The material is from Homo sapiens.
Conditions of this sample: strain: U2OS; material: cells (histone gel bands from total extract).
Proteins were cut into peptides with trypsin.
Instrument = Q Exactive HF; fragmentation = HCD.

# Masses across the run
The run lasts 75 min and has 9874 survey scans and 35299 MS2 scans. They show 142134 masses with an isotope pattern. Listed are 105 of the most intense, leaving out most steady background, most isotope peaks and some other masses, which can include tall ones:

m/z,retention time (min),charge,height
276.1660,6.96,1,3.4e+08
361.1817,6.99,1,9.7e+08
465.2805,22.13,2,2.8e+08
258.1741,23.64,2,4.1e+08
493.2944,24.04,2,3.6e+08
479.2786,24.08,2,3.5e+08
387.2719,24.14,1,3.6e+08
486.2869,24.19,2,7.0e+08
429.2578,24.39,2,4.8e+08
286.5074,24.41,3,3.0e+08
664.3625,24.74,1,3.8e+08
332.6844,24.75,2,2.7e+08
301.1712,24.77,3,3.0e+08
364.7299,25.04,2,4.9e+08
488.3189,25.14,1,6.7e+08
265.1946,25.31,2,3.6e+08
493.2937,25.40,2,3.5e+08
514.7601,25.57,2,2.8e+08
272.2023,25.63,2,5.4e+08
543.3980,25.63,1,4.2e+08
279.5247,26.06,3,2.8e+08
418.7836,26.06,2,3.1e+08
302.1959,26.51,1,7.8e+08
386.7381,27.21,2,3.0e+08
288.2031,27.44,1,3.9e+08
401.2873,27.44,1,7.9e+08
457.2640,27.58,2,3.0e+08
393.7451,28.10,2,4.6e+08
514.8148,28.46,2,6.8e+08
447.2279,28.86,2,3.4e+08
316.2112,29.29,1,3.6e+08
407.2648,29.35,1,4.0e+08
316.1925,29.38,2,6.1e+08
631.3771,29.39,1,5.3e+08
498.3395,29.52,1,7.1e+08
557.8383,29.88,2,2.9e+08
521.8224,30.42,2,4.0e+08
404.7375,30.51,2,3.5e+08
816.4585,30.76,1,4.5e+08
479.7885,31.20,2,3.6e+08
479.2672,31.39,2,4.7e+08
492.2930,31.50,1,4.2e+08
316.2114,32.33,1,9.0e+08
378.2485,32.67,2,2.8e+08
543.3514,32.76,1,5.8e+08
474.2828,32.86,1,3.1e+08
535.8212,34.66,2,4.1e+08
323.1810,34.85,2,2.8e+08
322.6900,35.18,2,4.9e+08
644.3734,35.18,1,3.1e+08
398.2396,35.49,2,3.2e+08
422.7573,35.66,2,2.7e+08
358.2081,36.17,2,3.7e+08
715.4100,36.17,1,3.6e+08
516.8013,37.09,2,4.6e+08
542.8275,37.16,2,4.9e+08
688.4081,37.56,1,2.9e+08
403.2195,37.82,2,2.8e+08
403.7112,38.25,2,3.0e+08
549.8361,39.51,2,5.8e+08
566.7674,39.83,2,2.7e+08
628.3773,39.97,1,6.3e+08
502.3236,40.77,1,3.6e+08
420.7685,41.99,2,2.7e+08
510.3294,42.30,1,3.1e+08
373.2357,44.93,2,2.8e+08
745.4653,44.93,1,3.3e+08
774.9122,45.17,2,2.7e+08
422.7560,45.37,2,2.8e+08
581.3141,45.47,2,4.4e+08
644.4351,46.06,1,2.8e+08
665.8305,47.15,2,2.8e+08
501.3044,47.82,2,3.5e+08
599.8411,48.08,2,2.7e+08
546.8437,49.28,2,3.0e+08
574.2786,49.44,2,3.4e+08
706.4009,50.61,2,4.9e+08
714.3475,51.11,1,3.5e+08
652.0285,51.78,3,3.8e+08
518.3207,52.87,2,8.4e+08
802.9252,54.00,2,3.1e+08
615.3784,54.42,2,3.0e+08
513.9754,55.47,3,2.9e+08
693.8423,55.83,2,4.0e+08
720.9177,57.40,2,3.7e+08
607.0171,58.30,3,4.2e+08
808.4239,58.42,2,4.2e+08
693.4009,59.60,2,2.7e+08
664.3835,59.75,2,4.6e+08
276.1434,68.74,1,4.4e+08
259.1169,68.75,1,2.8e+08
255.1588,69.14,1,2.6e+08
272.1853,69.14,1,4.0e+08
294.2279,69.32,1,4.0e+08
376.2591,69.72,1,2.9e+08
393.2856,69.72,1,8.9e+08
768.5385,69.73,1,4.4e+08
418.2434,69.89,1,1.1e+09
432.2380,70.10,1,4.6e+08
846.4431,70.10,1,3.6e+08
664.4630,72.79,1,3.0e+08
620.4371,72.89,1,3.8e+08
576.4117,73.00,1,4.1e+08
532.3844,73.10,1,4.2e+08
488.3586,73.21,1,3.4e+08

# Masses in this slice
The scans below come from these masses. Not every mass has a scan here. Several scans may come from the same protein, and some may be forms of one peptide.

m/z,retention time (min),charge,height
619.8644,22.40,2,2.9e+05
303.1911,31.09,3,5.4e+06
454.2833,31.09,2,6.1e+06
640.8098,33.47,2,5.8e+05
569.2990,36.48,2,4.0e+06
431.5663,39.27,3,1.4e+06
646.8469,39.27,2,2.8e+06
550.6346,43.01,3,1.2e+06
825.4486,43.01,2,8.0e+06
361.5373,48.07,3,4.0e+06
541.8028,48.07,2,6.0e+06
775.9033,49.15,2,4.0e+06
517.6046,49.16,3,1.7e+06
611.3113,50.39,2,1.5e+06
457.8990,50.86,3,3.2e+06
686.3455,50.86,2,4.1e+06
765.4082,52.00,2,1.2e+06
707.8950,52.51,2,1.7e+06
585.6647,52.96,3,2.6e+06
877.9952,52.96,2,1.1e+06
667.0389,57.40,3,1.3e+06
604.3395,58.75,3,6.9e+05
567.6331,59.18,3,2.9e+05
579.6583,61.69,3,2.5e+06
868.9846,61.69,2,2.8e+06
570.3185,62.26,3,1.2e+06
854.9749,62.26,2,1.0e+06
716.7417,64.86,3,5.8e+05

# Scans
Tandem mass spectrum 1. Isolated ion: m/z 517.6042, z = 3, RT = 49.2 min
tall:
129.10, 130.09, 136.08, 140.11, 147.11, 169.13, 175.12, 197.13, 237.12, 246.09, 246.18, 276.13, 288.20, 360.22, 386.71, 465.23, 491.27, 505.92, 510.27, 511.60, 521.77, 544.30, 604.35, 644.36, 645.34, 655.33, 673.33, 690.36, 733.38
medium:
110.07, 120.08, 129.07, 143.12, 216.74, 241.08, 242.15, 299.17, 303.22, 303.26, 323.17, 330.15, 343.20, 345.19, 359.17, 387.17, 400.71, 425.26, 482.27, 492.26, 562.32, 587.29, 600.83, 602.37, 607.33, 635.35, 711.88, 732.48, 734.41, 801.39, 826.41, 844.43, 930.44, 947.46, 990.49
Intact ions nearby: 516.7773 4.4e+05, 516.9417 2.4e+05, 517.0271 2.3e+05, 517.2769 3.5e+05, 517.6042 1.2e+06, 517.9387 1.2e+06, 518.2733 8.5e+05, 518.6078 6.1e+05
First choice: QLREYQELMNVK (prob. 0.99)
What each peak is: y1-H2O = 129.10, y1-NH3 = 130.09, imm Y = 136.08, y1 = 147.11, b2 = 242.15, internal MN = 246.09, y2 = 246.18, y3-NH3 = 343.20, internal LMN = 359.17, y3 = 360.22, b6-H2O²⁺ = 400.71, b7-H2O²⁺ = 465.23, y4 = 491.27, b4-NH3 = 510.27, prec-H2O³⁺ = 511.60, b8-H2O²⁺ = 521.77, b9-H2O²⁺ = 587.29, y5 = 604.35, y10²⁺ = 655.33, b5-NH3 = 673.33, b5 = 690.36, y11²⁺ = 711.88, y6 = 733.38, b6-NH3 = 801.39, y7-NH3 = 844.43, b7-NH3 = 930.44, b7 = 947.46

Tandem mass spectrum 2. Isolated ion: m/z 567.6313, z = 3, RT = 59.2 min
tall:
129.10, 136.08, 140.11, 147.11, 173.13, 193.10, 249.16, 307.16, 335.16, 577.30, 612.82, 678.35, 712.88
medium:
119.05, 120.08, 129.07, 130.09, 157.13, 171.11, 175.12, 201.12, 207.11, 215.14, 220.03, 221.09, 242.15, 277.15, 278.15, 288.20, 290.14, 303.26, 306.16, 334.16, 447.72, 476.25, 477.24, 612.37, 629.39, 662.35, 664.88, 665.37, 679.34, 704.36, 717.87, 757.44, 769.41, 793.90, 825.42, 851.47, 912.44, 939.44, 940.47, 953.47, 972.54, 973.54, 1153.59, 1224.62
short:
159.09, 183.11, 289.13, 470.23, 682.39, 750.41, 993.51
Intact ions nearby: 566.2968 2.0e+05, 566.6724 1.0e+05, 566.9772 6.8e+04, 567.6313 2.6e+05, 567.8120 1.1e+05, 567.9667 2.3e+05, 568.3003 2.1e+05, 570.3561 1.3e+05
First choice: YLTVATVFRGPMSMK (prob. 0.99)
What each peak is: imm F = 120.08, y1-H2O = 129.10, y1-NH3 = 130.09, imm Y = 136.08, y1 = 147.11, internal VA = 171.11, internal TV-CO = 173.13, internal TV-H2O = 183.11, internal TV = 201.12, internal LT = 215.14, a2 = 249.16, b2 = 277.15, y2 = 278.15, y8²⁺ = 477.24, y10²⁺ = 577.30, y11²⁺ = 612.82, y12²⁺ = 662.35, y13-NH3²⁺ = 704.36, y13²⁺ = 712.88, y14²⁺ = 769.41, y8 = 953.47, y10 = 1153.59, y11 = 1224.62

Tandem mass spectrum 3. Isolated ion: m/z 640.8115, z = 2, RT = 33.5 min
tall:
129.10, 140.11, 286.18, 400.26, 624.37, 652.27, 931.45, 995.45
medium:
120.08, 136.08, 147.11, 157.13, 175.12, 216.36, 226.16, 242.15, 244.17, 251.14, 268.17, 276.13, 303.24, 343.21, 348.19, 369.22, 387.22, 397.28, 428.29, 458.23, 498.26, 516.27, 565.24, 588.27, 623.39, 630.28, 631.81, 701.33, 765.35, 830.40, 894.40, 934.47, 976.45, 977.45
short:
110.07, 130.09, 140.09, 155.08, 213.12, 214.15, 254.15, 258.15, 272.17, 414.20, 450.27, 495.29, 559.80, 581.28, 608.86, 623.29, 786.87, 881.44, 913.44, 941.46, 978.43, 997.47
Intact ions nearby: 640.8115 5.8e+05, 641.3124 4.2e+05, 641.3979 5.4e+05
First choice: TK[Propionyl]TEISEM[Oxidation]NR (prob. 0.90)
What each peak is: y1 = 175.12, b2-H2O = 268.17, b2 = 286.18, b3-H2O = 369.22, b3 = 387.22, b4-H2O = 498.26, b4 = 516.27, y4 = 565.24, y9-H2O²⁺ = 581.28, y5-CH4SO = 588.27, prec-H2O²⁺ = 631.81, y5 = 652.27, y6 = 765.35, y7-CH4SO = 830.40, y7 = 894.40, y8-CH4SO = 931.45, y8 = 995.45

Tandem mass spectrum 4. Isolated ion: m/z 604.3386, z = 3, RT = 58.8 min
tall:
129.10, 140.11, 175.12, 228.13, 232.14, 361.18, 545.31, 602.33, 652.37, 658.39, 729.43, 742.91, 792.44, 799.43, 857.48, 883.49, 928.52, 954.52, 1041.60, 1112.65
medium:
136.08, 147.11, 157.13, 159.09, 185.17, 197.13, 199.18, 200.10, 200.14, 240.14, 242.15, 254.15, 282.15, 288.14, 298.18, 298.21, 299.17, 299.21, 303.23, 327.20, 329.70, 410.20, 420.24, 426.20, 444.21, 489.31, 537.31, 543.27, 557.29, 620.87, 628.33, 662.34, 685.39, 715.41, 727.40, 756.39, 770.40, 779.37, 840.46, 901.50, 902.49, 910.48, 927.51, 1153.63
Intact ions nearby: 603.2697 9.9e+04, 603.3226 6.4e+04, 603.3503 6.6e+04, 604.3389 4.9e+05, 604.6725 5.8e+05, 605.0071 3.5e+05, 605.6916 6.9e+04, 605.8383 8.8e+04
First choice: GGLVDEKALAQALK[Propionyl]EGR (prob. 0.90)
What each peak is: y1 = 175.12, internal AQ = 200.10, a3 = 200.14, b3 = 228.13, y2 = 232.14, internal LK[Propionyl] = 298.21, a4 = 299.21, b4 = 327.20, y5²⁺ = 329.70, y3 = 361.18, y7-H2O²⁺ = 420.24, internal DEKA = 444.21, y4 = 545.31, y11²⁺ = 620.87, y5 = 658.39, y12²⁺ = 685.39, y6 = 729.43, y13²⁺ = 742.91, b8 = 770.40, y14²⁺ = 792.44, y7-NH3 = 840.46, y7 = 857.48, b9 = 883.49, y8 = 928.52, b10 = 954.52, y9 = 1041.60, y10 = 1112.65

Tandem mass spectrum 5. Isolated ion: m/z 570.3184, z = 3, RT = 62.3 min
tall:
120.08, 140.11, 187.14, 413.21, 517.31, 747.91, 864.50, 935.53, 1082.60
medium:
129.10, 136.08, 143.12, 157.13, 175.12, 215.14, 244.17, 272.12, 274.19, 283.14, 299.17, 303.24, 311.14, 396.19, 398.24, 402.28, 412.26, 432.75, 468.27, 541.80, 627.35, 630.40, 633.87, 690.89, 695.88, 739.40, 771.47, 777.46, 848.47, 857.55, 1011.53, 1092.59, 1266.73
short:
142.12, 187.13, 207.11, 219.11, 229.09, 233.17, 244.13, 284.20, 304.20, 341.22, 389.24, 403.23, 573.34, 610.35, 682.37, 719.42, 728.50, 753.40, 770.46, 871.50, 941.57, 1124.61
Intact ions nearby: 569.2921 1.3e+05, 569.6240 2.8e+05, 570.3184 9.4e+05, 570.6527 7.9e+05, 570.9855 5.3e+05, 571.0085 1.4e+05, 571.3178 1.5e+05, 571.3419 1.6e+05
First choice: TLNNK[Propionyl]FASFIDKVR (prob. 0.90)
What each peak is: imm F = 120.08, y1 = 175.12, a2 = 187.14, b2 = 215.14, internal FA = 219.11, internal NN = 229.09, internal DK = 244.13, y2 = 274.19, internal NK[Propionyl] = 299.17, y6²⁺ = 389.24, y3 = 402.28, internal K[Propionyl]FA = 403.23, internal NNK[Propionyl] = 413.21, y7²⁺ = 432.75, y8²⁺ = 468.27, y4 = 517.31, y9²⁺ = 541.80, b5 = 627.35, y5 = 630.40, y10²⁺ = 633.87, y11-NH3²⁺ = 682.37, y11²⁺ = 690.89, y12-NH3²⁺ = 739.40, y12²⁺ = 747.91, y6 = 777.46, y7 = 864.50, y8 = 935.53, y9 = 1082.60, y10 = 1266.73

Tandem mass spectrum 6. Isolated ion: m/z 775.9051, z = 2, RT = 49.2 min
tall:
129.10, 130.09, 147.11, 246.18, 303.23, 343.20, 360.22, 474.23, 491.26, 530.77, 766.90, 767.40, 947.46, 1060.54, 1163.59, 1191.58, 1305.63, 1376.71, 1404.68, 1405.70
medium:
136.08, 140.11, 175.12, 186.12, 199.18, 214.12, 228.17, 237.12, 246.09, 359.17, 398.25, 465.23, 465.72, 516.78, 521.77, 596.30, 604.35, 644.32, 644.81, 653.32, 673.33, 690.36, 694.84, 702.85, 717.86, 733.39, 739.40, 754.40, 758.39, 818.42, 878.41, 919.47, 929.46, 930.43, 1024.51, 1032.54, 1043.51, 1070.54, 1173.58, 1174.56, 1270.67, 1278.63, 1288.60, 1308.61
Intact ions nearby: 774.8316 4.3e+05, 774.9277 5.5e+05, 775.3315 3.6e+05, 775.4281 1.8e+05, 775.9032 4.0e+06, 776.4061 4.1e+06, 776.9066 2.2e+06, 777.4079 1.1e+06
The same neutral mass as scan 1, at another charge and at about the same time. Recurring here: scan 1's b5, b7, y1, y2, y3, y4, y5 and y6.
First choice: QLREYQELMNVK (prob. 0.99)
What each peak is: y1-H2O = 129.10, y1-NH3 = 130.09, imm Y = 136.08, y1 = 147.11, internal NV-CO = 186.12, internal NV = 214.12, y2-H2O = 228.17, internal MN = 246.09, y2 = 246.18, y3-NH3 = 343.20, internal LMN = 359.17, y3 = 360.22, b3 = 398.25, b7-H2O²⁺ = 465.23, b7-NH3²⁺ = 465.72, b7²⁺ = 474.23, y4 = 491.26, b8-H2O²⁺ = 521.77, b8²⁺ = 530.77, b9²⁺ = 596.30, y5 = 604.35, b10-NH3²⁺ = 644.81, b10²⁺ = 653.32, b5-NH3 = 673.33, b5 = 690.36, b11²⁺ = 702.85, y6 = 733.39, prec-H2O²⁺ = 766.90, prec-NH3²⁺ = 767.40, b6 = 818.42, a7 = 919.47, b7-NH3 = 930.43, b7 = 947.46, y8 = 1024.51, a8 = 1032.54, b8-NH3 = 1043.51, b8 = 1060.54, a9 = 1163.59, b9-H2O = 1173.58, b9-NH3 = 1174.56, b9 = 1191.58, b10-NH3 = 1288.60, b10 = 1305.63, a11 = 1376.71, b11 = 1404.68, y11-NH3 = 1405.70

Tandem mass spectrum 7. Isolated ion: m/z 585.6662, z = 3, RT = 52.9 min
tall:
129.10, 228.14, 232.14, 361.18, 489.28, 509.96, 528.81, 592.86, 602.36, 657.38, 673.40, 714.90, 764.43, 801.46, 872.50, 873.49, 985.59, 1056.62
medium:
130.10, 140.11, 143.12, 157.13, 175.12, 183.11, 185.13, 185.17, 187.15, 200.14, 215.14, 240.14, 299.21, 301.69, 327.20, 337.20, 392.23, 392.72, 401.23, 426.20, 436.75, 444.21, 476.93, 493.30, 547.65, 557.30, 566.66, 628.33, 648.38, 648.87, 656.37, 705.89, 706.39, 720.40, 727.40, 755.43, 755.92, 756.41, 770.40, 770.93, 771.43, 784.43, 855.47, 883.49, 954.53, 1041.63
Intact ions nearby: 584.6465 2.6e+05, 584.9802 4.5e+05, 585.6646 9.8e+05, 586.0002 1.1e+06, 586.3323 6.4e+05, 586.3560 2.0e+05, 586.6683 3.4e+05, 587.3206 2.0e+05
Compared with scan 4, the neutral mass is about 56.02 Da lighter. The peaks in common include that scan's b3, b4, b8, b9, b10, y1, y2 and y3. Shifted by that mass, divided by the ion's charge: scan 4's y4 to 489.28, y5 to 602.36, y5²⁺ to 301.69, y6 to 673.40, y7 to 801.46.
First choice: GGLVDEKALAQALKEGR (prob. 0.99)
What each peak is: internal AL-CO = 157.13, y1 = 175.12, internal AL = 185.13, a3 = 200.14, b3 = 228.14, y2 = 232.14, a4 = 299.21, y5²⁺ = 301.69, b4 = 327.20, y6²⁺ = 337.20, y3 = 361.18, y7-H2O²⁺ = 392.23, y7-NH3²⁺ = 392.72, y7²⁺ = 401.23, y8²⁺ = 436.75, internal DEKA = 444.21, y4 = 489.28, y9²⁺ = 493.30, y14³⁺ = 509.96, y10²⁺ = 528.81, y15³⁺ = 547.65, y16³⁺ = 566.66, y11²⁺ = 592.86, y5 = 602.36, y12-H2O²⁺ = 648.38, y12-NH3²⁺ = 648.87, y12²⁺ = 657.38, y6 = 673.40, y13-H2O²⁺ = 705.89, y13-NH3²⁺ = 706.39, y13²⁺ = 714.90, y14-H2O²⁺ = 755.43, y14-NH3²⁺ = 755.92, y14²⁺ = 764.43, b8 = 770.40, y7-NH3 = 784.43, y7 = 801.46, y8-NH3 = 855.47, y8 = 872.50, b9 = 883.49, b10 = 954.53, y9 = 985.59, y10 = 1056.62

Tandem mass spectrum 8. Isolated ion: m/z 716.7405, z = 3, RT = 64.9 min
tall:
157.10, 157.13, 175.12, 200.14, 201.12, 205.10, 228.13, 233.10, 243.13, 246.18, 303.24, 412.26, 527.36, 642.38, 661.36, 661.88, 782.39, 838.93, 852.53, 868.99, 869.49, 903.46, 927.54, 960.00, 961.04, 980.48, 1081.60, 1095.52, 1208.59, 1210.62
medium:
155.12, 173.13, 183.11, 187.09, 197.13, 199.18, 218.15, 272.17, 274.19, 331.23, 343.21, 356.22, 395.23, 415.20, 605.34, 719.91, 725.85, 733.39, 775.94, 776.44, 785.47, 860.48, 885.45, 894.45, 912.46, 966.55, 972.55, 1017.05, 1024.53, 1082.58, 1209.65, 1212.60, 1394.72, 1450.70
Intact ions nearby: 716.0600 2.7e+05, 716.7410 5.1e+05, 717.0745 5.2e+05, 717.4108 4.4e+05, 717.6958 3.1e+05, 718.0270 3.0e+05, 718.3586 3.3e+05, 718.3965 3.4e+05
First choice: NLK[Propionyl]WLDLKDNPLDPVLAK (prob. 0.90)
What each peak is: a2 = 200.14, y2-NH3 = 201.12, y2 = 218.15, b2 = 228.13, y3 = 331.23, b3-NH3 = 395.23, b3 = 412.26, internal WLD = 415.20, y5 = 527.36, y11²⁺ = 605.34, y6 = 642.38, y12²⁺ = 661.88, y14²⁺ = 775.94, y8 = 852.53, y15-NH3²⁺ = 860.48, y15²⁺ = 868.99, y15²⁺ isotope = 869.49, y16²⁺ = 961.04, y9 = 966.55, y10 = 1081.60

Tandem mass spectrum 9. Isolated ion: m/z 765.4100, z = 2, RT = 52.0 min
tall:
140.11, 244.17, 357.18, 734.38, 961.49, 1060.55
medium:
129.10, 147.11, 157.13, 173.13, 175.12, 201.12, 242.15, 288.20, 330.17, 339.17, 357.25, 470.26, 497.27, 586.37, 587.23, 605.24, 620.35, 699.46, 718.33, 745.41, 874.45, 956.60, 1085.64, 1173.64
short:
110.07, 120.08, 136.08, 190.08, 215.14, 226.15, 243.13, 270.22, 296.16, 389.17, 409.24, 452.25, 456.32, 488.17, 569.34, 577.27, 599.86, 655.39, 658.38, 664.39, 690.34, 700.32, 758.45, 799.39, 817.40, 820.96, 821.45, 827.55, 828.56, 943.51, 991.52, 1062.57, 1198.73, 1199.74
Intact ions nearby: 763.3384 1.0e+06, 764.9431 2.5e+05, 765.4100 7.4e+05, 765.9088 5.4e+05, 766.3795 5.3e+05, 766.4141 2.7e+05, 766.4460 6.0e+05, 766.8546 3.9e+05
First choice: DGK[Propionyl]LVSESSDVLPK (prob. 0.90)
What each peak is: y1-H2O = 129.10, y1 = 147.11, y2-H2O = 226.15, internal GK[Propionyl] = 242.15, y2 = 244.17, b3-H2O = 339.17, b3 = 357.18, y3 = 357.25, internal SSDV = 389.17, b4-H2O = 452.25, y4 = 456.32, b4 = 470.26, b5 = 569.34, y6 = 658.38, y7 = 745.41, y8 = 874.45, y9 = 961.49, y10 = 1060.55, y11 = 1173.64

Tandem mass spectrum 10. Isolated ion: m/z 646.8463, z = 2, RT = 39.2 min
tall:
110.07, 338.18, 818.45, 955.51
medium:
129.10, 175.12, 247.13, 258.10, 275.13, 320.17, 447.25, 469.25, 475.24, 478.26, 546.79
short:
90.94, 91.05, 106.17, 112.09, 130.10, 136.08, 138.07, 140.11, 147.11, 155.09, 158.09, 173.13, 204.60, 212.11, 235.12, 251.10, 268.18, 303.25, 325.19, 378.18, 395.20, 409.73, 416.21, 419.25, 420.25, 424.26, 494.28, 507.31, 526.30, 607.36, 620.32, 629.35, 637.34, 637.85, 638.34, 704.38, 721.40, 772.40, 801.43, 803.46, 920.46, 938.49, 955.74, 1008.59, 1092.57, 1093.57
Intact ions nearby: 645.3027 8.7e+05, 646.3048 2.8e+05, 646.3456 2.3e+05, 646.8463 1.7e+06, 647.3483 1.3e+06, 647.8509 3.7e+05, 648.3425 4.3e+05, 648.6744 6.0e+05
First choice: SLHHPNIVGYR (prob. 0.99)
What each peak is: imm H = 110.07, imm R-NH3 = 112.09, imm Y = 136.08, y1-NH3 = 158.09, a2 = 173.13, y1 = 175.12, internal PN = 212.11, internal HP = 235.12, internal HH-CO = 247.13, internal HH = 275.13, b3-H2O = 320.17, internal PNI = 325.19, b3 = 338.18, y3-NH3 = 378.18, y3 = 395.20, y7²⁺ = 409.73, internal PNIV = 424.26, a4 = 447.25, b9-H2O²⁺ = 469.25, b4 = 475.24, b9²⁺ = 478.26, y4 = 494.28, y9²⁺ = 546.79, y5 = 607.36, prec-H2O²⁺ = 637.85, prec-NH3²⁺ = 638.34, y6-NH3 = 704.38, y6 = 721.40, y7-NH3 = 801.43, y7 = 818.45, b9-NH3 = 938.49, b9 = 955.51, y9 = 1092.57, y9 isotope = 1093.57

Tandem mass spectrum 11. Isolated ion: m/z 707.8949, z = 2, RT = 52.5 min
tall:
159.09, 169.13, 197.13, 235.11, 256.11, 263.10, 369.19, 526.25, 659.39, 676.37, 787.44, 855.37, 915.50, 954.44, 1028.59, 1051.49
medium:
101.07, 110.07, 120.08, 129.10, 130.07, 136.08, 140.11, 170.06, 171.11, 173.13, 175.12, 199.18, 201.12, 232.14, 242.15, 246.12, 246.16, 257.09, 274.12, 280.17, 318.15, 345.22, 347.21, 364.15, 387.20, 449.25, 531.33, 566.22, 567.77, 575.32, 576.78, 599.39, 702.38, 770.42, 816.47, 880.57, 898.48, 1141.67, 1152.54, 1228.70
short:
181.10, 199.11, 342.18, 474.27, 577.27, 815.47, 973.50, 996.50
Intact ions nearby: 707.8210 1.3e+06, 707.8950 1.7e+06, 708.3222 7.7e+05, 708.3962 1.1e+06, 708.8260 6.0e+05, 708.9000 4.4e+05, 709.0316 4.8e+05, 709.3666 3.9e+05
First choice: WSLLQQQK[Propionyl]TAR (prob. 0.90)
What each peak is: imm Q = 101.07, imm W = 159.09, y1 = 175.12, a2 = 246.12, y2 = 246.16, b2-H2O = 256.11, b2 = 274.12, y3 = 347.21, b3-H2O = 369.19, b3 = 387.20, y7-H2O²⁺ = 449.25, y4 = 531.33, y5 = 659.39, y6-NH3 = 770.42, y6 = 787.44, y7-NH3 = 898.48, y7 = 915.50, y8 = 1028.59, y9 = 1141.67, y10 = 1228.70

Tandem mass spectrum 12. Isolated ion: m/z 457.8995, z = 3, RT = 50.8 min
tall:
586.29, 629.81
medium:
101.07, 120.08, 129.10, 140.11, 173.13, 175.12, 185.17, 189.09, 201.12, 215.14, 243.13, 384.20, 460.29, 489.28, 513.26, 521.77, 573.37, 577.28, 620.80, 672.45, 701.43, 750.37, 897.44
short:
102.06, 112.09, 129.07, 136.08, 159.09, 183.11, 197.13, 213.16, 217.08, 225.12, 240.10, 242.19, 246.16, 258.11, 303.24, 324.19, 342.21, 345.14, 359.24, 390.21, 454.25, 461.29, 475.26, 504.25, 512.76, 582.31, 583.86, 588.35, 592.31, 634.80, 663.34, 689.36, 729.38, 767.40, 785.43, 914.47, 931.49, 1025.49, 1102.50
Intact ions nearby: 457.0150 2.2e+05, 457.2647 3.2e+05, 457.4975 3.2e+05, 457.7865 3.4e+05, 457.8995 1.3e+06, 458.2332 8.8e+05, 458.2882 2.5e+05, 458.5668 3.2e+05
First choice: ISEQFSAMFRR (prob. 0.99)
What each peak is: imm Q = 101.07, imm E = 102.06, imm R-NH3 = 112.09, imm F = 120.08, a2 = 173.13, y1 = 175.12, b2-H2O = 183.11, internal SE-CO = 189.09, b2 = 201.12, internal SE = 217.08, internal EQ-H2O = 240.10, internal EQ = 258.11, internal SEQ = 345.14, y6²⁺ = 384.20, y8-H2O²⁺ = 512.76, y8-NH3²⁺ = 513.26, y8²⁺ = 521.77, y9-H2O²⁺ = 577.28, y9²⁺ = 586.29, y4-NH3 = 592.31, y10-H2O²⁺ = 620.80, y10²⁺ = 629.81, y5-NH3 = 663.34, y6-NH3 = 750.37, y6 = 767.40, y7-NH3 = 897.44, y7 = 914.47, y8-NH3 = 1025.49
Likely co-fragmented peptide: SILKIDDVVNTR/3 at m/z 458.26, with y3 = 390.21, y4 = 489.28, y5 = 588.35, y8 = 931.49

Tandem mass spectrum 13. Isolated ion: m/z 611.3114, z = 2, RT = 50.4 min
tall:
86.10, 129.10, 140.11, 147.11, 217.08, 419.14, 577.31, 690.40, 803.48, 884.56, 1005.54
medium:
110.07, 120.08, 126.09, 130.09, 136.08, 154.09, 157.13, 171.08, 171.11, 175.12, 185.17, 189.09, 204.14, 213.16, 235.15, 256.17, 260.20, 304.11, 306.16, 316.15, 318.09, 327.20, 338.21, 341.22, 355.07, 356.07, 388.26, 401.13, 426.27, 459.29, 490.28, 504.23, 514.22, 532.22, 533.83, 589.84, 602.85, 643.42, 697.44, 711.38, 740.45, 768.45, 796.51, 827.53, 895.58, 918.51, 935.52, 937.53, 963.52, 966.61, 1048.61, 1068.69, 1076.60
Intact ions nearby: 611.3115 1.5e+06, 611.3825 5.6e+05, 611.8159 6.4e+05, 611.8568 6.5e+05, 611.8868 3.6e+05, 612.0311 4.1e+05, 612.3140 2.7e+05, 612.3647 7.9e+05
First choice: TDSDIISK[Propionyl]MR (prob. 0.90)
What each peak is: imm L/I = 86.10, y1 = 175.12, a2 = 189.09, b2 = 217.08, b3 = 304.11, y2 = 306.16, internal SDI = 316.15, internal DSD = 318.09, b4-H2O = 401.13, b4 = 419.14, y3 = 490.28, a5 = 504.23, b5-H2O = 514.22, b5 = 532.22, y4 = 577.31, y5 = 690.40, y6 = 803.48, y7 = 918.51, y8 = 1005.54

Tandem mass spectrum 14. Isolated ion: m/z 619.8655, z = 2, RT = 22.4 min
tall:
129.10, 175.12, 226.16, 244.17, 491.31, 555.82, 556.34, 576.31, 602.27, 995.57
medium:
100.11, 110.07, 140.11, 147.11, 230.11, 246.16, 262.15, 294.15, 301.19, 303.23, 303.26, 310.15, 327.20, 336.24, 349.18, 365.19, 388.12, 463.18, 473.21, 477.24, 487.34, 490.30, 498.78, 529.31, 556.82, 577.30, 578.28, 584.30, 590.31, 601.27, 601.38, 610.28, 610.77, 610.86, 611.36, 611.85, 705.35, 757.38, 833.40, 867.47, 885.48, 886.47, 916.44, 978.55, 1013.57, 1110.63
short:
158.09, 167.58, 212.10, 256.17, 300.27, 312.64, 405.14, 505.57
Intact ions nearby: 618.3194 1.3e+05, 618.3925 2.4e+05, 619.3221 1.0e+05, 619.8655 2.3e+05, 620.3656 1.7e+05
First choice: KPKKEANQAPK (prob. 0.99)
What each peak is: y1-H2O = 129.10, y1 = 147.11, b2 = 226.16, y2 = 244.17, b3-H2O = 336.24, y9-NH3²⁺ = 498.78, y10²⁺ = 555.82, prec-H2O²⁺ = 610.86, prec-H2O²⁺ isotope = 611.36, y7 = 757.38, y8-H2O = 867.47, y8 = 885.48, b9 = 995.57, y9 = 1013.57, y10 = 1110.63

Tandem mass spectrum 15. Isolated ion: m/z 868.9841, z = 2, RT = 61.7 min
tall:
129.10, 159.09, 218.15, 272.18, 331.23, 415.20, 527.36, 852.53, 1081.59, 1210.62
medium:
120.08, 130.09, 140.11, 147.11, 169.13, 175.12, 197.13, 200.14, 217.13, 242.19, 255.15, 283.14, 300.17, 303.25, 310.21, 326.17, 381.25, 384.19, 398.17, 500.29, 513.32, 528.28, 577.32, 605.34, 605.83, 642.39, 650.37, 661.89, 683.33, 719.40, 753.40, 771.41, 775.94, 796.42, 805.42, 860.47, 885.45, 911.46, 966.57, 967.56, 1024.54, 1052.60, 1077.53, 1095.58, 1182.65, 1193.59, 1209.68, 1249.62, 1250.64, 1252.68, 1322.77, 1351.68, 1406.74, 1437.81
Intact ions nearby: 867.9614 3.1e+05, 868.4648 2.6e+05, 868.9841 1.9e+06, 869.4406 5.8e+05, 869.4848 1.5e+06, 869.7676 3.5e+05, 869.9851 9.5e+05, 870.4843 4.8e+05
Against scan 8, the neutral mass is about 411.25 Da lighter. Recurring here: that scan's y5, y6, y8, y9, y10, y11²⁺, y12²⁺ and y14²⁺.
First choice: WLDLKDNPLDPVLAK (prob. 0.99)
What each peak is: y1-H2O = 129.10, y1-NH3 = 130.09, y1 = 147.11, imm W = 159.09, internal PV-CO = 169.13, internal PV = 197.13, y2-H2O = 200.14, y2 = 218.15, internal LK = 242.19, a2 = 272.18, b2 = 300.17, internal PVL = 310.21, internal PLD = 326.17, y3 = 331.23, internal PVLA = 381.25, b3 = 415.20, a4 = 500.29, y5 = 527.36, b4 = 528.28, y11²⁺ = 605.34, y6 = 642.39, y12²⁺ = 661.89, y13²⁺ = 719.40, b6-H2O = 753.40, b6 = 771.41, y14²⁺ = 775.94, y8 = 852.53, prec-NH3²⁺ = 860.47, b7 = 885.45, y9 = 966.57, y10 = 1081.59, b9 = 1095.58, b10-NH3 = 1193.59, y11 = 1209.68, b10 = 1210.62, y12 = 1322.77, b12 = 1406.74, y13 = 1437.81
Likely co-fragmented peptide: SSPGQTPEEGAQALAEFAALHGPALR/3 at m/z 869.10, with y1 = 175.12, y5 = 513.32, y6 = 650.37, y10 = 1052.60, y12 = 1252.68

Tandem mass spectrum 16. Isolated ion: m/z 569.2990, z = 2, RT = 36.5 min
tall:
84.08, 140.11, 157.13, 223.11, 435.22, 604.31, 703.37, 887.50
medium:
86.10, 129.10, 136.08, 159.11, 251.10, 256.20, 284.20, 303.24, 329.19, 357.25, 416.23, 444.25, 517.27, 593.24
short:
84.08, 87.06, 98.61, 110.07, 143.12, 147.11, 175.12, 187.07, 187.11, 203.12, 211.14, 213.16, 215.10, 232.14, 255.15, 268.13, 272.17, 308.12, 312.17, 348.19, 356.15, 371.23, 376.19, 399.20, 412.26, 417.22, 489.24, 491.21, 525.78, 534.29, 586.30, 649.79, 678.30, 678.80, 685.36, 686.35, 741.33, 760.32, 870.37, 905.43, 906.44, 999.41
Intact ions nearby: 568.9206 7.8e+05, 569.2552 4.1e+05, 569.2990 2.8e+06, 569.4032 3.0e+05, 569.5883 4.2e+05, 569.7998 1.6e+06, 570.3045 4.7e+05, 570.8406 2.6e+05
First choice: SYK[Propionyl]VSTSGPR (prob. 0.90)
What each peak is: imm Y = 136.08, internal VS-CO = 159.11, y1 = 175.12, internal VS = 187.11, a2 = 223.11, b2 = 251.10, y2-NH3 = 255.15, internal K[Propionyl]V-CO = 256.20, y2 = 272.17, internal K[Propionyl]V = 284.20, y3-NH3 = 312.17, y3 = 329.19, internal YK[Propionyl] = 348.19, internal K[Propionyl]VS = 371.23, y4-NH3 = 399.20, y4 = 416.23, b3-H2O = 417.22, b3 = 435.22, y8²⁺ = 444.25, y5 = 517.27, y9²⁺ = 525.78, b4 = 534.29, y6-H2O = 586.30, y6 = 604.31, y7-NH3 = 686.35, y7 = 703.37, y8 = 887.50

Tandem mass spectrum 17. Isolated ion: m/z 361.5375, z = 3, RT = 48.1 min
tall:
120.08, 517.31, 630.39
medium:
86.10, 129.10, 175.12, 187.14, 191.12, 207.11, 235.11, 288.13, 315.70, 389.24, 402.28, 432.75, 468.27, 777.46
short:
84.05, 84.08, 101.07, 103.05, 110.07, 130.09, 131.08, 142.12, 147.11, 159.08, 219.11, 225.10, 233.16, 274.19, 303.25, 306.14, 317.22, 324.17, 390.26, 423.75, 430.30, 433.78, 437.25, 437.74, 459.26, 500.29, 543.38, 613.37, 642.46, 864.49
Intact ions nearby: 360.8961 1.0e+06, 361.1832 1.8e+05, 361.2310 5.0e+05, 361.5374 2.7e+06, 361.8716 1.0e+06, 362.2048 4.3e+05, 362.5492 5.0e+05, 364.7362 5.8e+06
Relative to scan 5, this peptide measures about 626.34 Da lighter. Shared peaks include that scan's y3, y4, y5, y6, y6²⁺, y7, y7²⁺ and y8²⁺.
First choice: FASFIDKVR (prob. 0.99)
What each peak is: imm K-NH3 = 84.08, imm L/I = 86.10, imm F = 120.08, internal AS-CO = 131.08, internal AS = 159.08, y1 = 175.12, a2 = 191.12, internal SF-CO = 207.11, b2 = 219.11, internal SF = 235.11, y2 = 274.19, b3-H2O = 288.13, b3 = 306.14, y5²⁺ = 315.70, y6²⁺ = 389.24, y3 = 402.28, y7-H2O²⁺ = 423.75, y7²⁺ = 432.75, y8-H2O²⁺ = 459.26, y8²⁺ = 468.27, y4-NH3 = 500.29, y4 = 517.31, y5-NH3 = 613.37, y5 = 630.39, y6 = 777.46, y7 = 864.49

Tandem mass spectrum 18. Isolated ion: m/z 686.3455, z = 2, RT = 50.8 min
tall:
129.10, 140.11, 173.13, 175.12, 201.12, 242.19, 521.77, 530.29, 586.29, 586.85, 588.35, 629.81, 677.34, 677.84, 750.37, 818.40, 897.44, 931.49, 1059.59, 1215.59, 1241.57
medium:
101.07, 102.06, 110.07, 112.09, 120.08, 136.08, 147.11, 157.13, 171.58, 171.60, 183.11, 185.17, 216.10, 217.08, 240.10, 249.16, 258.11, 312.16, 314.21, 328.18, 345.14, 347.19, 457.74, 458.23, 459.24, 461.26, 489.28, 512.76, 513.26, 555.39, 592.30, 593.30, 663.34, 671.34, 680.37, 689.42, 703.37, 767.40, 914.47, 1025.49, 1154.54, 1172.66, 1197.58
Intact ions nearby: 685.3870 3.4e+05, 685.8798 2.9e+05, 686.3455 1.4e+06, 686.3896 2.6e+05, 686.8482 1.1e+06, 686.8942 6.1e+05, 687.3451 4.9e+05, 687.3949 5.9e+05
The same neutral mass as scan 12, in a different charge state and at about the same time. Shared peaks include that scan's b2, y1, y6, y7, y8²⁺, y9²⁺ and y10²⁺.
First choice: ISEQFSAMFRR (prob. 0.99)
What each peak is: imm Q = 101.07, imm E = 102.06, imm R-NH3 = 112.09, imm F = 120.08, a2 = 173.13, y1 = 175.12, b2-H2O = 183.11, b2 = 201.12, internal SE = 217.08, internal EQ-H2O = 240.10, internal EQ = 258.11, b3-H2O = 312.16, internal SEQ = 345.14, y7²⁺ = 457.74, b4 = 458.23, y3-NH3 = 461.26, y8-H2O²⁺ = 512.76, y8-NH3²⁺ = 513.26, y8²⁺ = 521.77, y9²⁺ = 586.29, y4-NH3 = 592.30, y10²⁺ = 629.81, y5-NH3 = 663.34, prec-H2O²⁺ = 677.34, prec-NH3²⁺ = 677.84, y5 = 680.37, y6-NH3 = 750.37, y6 = 767.40, y7-NH3 = 897.44, y7 = 914.47, y9-NH3 = 1154.54, b10 = 1197.58, y10-NH3 = 1241.57

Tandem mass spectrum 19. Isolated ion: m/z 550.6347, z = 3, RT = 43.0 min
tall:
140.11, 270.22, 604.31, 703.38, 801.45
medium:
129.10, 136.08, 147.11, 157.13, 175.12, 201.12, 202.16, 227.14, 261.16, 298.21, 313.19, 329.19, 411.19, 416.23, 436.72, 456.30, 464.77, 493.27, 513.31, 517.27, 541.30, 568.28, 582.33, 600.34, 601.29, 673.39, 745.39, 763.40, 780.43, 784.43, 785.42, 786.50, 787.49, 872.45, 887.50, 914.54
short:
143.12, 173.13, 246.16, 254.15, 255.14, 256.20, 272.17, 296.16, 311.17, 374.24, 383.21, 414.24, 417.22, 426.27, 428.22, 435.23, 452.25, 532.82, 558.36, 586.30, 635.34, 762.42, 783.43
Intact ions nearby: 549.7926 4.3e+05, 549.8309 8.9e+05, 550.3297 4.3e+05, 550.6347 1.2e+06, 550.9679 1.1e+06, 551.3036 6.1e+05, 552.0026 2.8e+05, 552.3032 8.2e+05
Relative to scan 16, this peptide measures about 512.30 Da heavier. Recurring here: that scan's y1, y3, y4, y5, y6, y7 and y8. Moved by the same mass: that scan's b2 to 763.40 (b6 here).
First choice: VTQK[Propionyl]SYK[Propionyl]VSTSGPR (prob. 0.90)
What each peak is: imm Y = 136.08, a2 = 173.13, y1 = 175.12, b2 = 201.12, y2-NH3 = 255.14, b3-H2O = 311.17, y3 = 329.19, internal TQK[Propionyl] = 414.24, y4 = 416.23, internal K[Propionyl]SY = 435.23, b4 = 513.31, y5 = 517.27, b5-H2O = 582.33, y6-H2O = 586.30, b5 = 600.34, y6 = 604.31, y7 = 703.38, b6-H2O = 745.39, b6 = 763.40, y8 = 887.50

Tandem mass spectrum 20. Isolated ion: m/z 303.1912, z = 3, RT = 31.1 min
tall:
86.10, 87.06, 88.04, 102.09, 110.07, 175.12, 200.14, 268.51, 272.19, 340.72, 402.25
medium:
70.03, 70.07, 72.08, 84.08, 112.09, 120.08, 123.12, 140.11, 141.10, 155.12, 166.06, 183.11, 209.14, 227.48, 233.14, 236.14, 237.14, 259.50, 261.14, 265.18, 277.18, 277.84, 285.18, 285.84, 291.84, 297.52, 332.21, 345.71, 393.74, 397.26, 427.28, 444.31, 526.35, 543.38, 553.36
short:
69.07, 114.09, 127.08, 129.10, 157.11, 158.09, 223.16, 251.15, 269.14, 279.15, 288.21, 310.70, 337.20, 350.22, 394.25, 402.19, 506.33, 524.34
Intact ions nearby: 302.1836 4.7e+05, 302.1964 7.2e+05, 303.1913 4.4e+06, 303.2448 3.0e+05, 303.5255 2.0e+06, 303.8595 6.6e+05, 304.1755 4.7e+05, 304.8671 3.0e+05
First choice: NIHVIRR (prob. 0.99)
What each peak is: imm V = 72.08, imm L/I = 86.10, a1 = 87.06, imm H = 110.07, imm R-NH3 = 112.09, y1-H2O = 157.11, y1-NH3 = 158.09, y1 = 175.12, a2 = 200.14, internal HV-CO = 209.14, internal IH-CO = 223.16, y5³⁺ = 227.48, internal HV = 237.14, internal IH = 251.15, y6³⁺ = 265.18, y4²⁺ = 272.19, prec-NH3³⁺ = 297.52, y5-NH3²⁺ = 332.21, a3 = 337.20, y5²⁺ = 340.72, y6²⁺ = 397.26, y3-NH3 = 427.28, y3 = 444.31, internal HVIR = 506.33, y4-NH3 = 526.35, y4 = 543.38

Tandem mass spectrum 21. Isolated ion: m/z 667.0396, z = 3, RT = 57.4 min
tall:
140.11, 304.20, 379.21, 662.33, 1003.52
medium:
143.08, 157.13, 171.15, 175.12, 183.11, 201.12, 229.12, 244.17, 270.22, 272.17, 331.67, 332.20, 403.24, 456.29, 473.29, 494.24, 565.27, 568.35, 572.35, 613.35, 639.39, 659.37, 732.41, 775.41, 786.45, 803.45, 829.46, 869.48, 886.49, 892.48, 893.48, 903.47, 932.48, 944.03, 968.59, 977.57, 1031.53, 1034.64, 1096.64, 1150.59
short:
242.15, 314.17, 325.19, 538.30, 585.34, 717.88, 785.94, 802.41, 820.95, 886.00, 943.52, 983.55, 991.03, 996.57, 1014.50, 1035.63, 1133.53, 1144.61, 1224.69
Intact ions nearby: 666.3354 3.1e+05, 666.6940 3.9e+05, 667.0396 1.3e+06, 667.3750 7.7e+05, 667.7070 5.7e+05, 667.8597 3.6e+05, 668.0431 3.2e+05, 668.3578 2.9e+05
First choice: LDLSK[Propionyl]NKLQQLPADFGR (prob. 0.75) / LDLSKNK[Propionyl]LQQLPADFGR (prob. 0.15)
The site of the modification is ambiguous.
What each peak is (best match): y1 = 175.12, a2 = 201.12, b2 = 229.12, internal LQ = 242.15, y6²⁺ = 331.67, y3 = 379.21, y4 = 494.24, y5 = 565.27, b5 = 613.35, y6 = 662.33, y7 = 775.41, y13²⁺ = 785.94, y13²⁺ isotope = 786.45, y14-NH3²⁺ = 820.95, y14²⁺ = 829.46, y15²⁺ = 886.00, y8 = 903.47, y16²⁺ = 943.52, y16²⁺ isotope = 944.03, b8 = 968.59, y9-NH3 = 1014.50, y9 = 1031.53, b9 = 1096.64, y10 = 1144.61, b10 = 1224.69

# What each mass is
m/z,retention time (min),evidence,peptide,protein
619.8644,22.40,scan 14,KPKKEANQAPK,LRRC59
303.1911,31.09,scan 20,NIHVIRR,GSS
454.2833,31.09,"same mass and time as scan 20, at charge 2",NIHVIRR,GSS
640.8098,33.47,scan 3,TK[Propionyl]TEISEM[Oxidation]NR,KRT8 (or a close relative)
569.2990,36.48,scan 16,SYK[Propionyl]VSTSGPR,KRT8 (or a close relative)
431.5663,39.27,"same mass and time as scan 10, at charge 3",SLHHPNIVGYR,PBK
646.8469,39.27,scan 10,SLHHPNIVGYR,PBK
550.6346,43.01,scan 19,VTQK[Propionyl]SYK[Propionyl]VSTSGPR,KRT8 (or a close relative)
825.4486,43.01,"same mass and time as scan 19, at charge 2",VTQK[Propionyl]SYK[Propionyl]VSTSGPR,KRT8 (or a close relative)
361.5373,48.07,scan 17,FASFIDKVR,KRT8 (or a close relative)
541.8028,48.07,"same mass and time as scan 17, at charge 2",FASFIDKVR,KRT8 (or a close relative)
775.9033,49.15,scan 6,QLREYQELMNVK,KRT8 (or a close relative)
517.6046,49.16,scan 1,QLREYQELMNVK,KRT8 (or a close relative)
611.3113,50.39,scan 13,TDSDIISK[Propionyl]MR,SNRPB2
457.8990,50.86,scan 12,ISEQFSAMFRR,TUBB6
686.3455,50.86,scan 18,ISEQFSAMFRR,TUBB6
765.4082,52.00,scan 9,DGK[Propionyl]LVSESSDVLPK,KRT8 (or a close relative)
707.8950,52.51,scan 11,WSLLQQQK[Propionyl]TAR,KRT8 (or a close relative)
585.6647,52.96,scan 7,GGLVDEKALAQALKEGR,CTBP2 (or a close relative)
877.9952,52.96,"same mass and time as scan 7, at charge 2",GGLVDEKALAQALKEGR,CTBP2 (or a close relative)
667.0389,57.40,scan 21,LDLSK[Propionyl]NKLQQLPADFGR (site uncertain),LRRC59
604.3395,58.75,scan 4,GGLVDEKALAQALK[Propionyl]EGR,CTBP2 (or a close relative)
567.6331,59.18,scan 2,YLTVATVFRGPMSMK,TUBB6
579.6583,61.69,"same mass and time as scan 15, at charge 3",WLDLKDNPLDPVLAK,LRRC59
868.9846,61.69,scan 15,WLDLKDNPLDPVLAK,LRRC59
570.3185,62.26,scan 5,TLNNK[Propionyl]FASFIDKVR,KRT8 (or a close relative)
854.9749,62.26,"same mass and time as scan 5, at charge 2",TLNNK[Propionyl]FASFIDKVR,KRT8 (or a close relative)
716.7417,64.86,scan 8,NLK[Propionyl]WLDLKDNPLDPVLAK,LRRC59

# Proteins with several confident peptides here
- Scans 1, 3, 5, 6, 9, 11, 16, 17 and 19: 8 peptides of Keratin, type II cytoskeletal 8 (KRT8, P05787). These scans cover residues 5-18, 97-110, 123-133, 303-312, 370-381 and 470-483 of its 483 residues. 2 of the peptides could also come from a close relative.
- Scans 2, 12 and 18: 2 peptides of Tubulin beta-6 chain (TUBB6, Q9BUF5). These scans cover residues 310-324 and 381-391 of its 446 residues.
- Scans 8, 14, 15 and 21: 4 peptides of Leucine-rich repeat-containing protein 59 (LRRC59, Q96AG4). These scans cover residues 67-83, 109-126 and 216-226 of its 307 residues.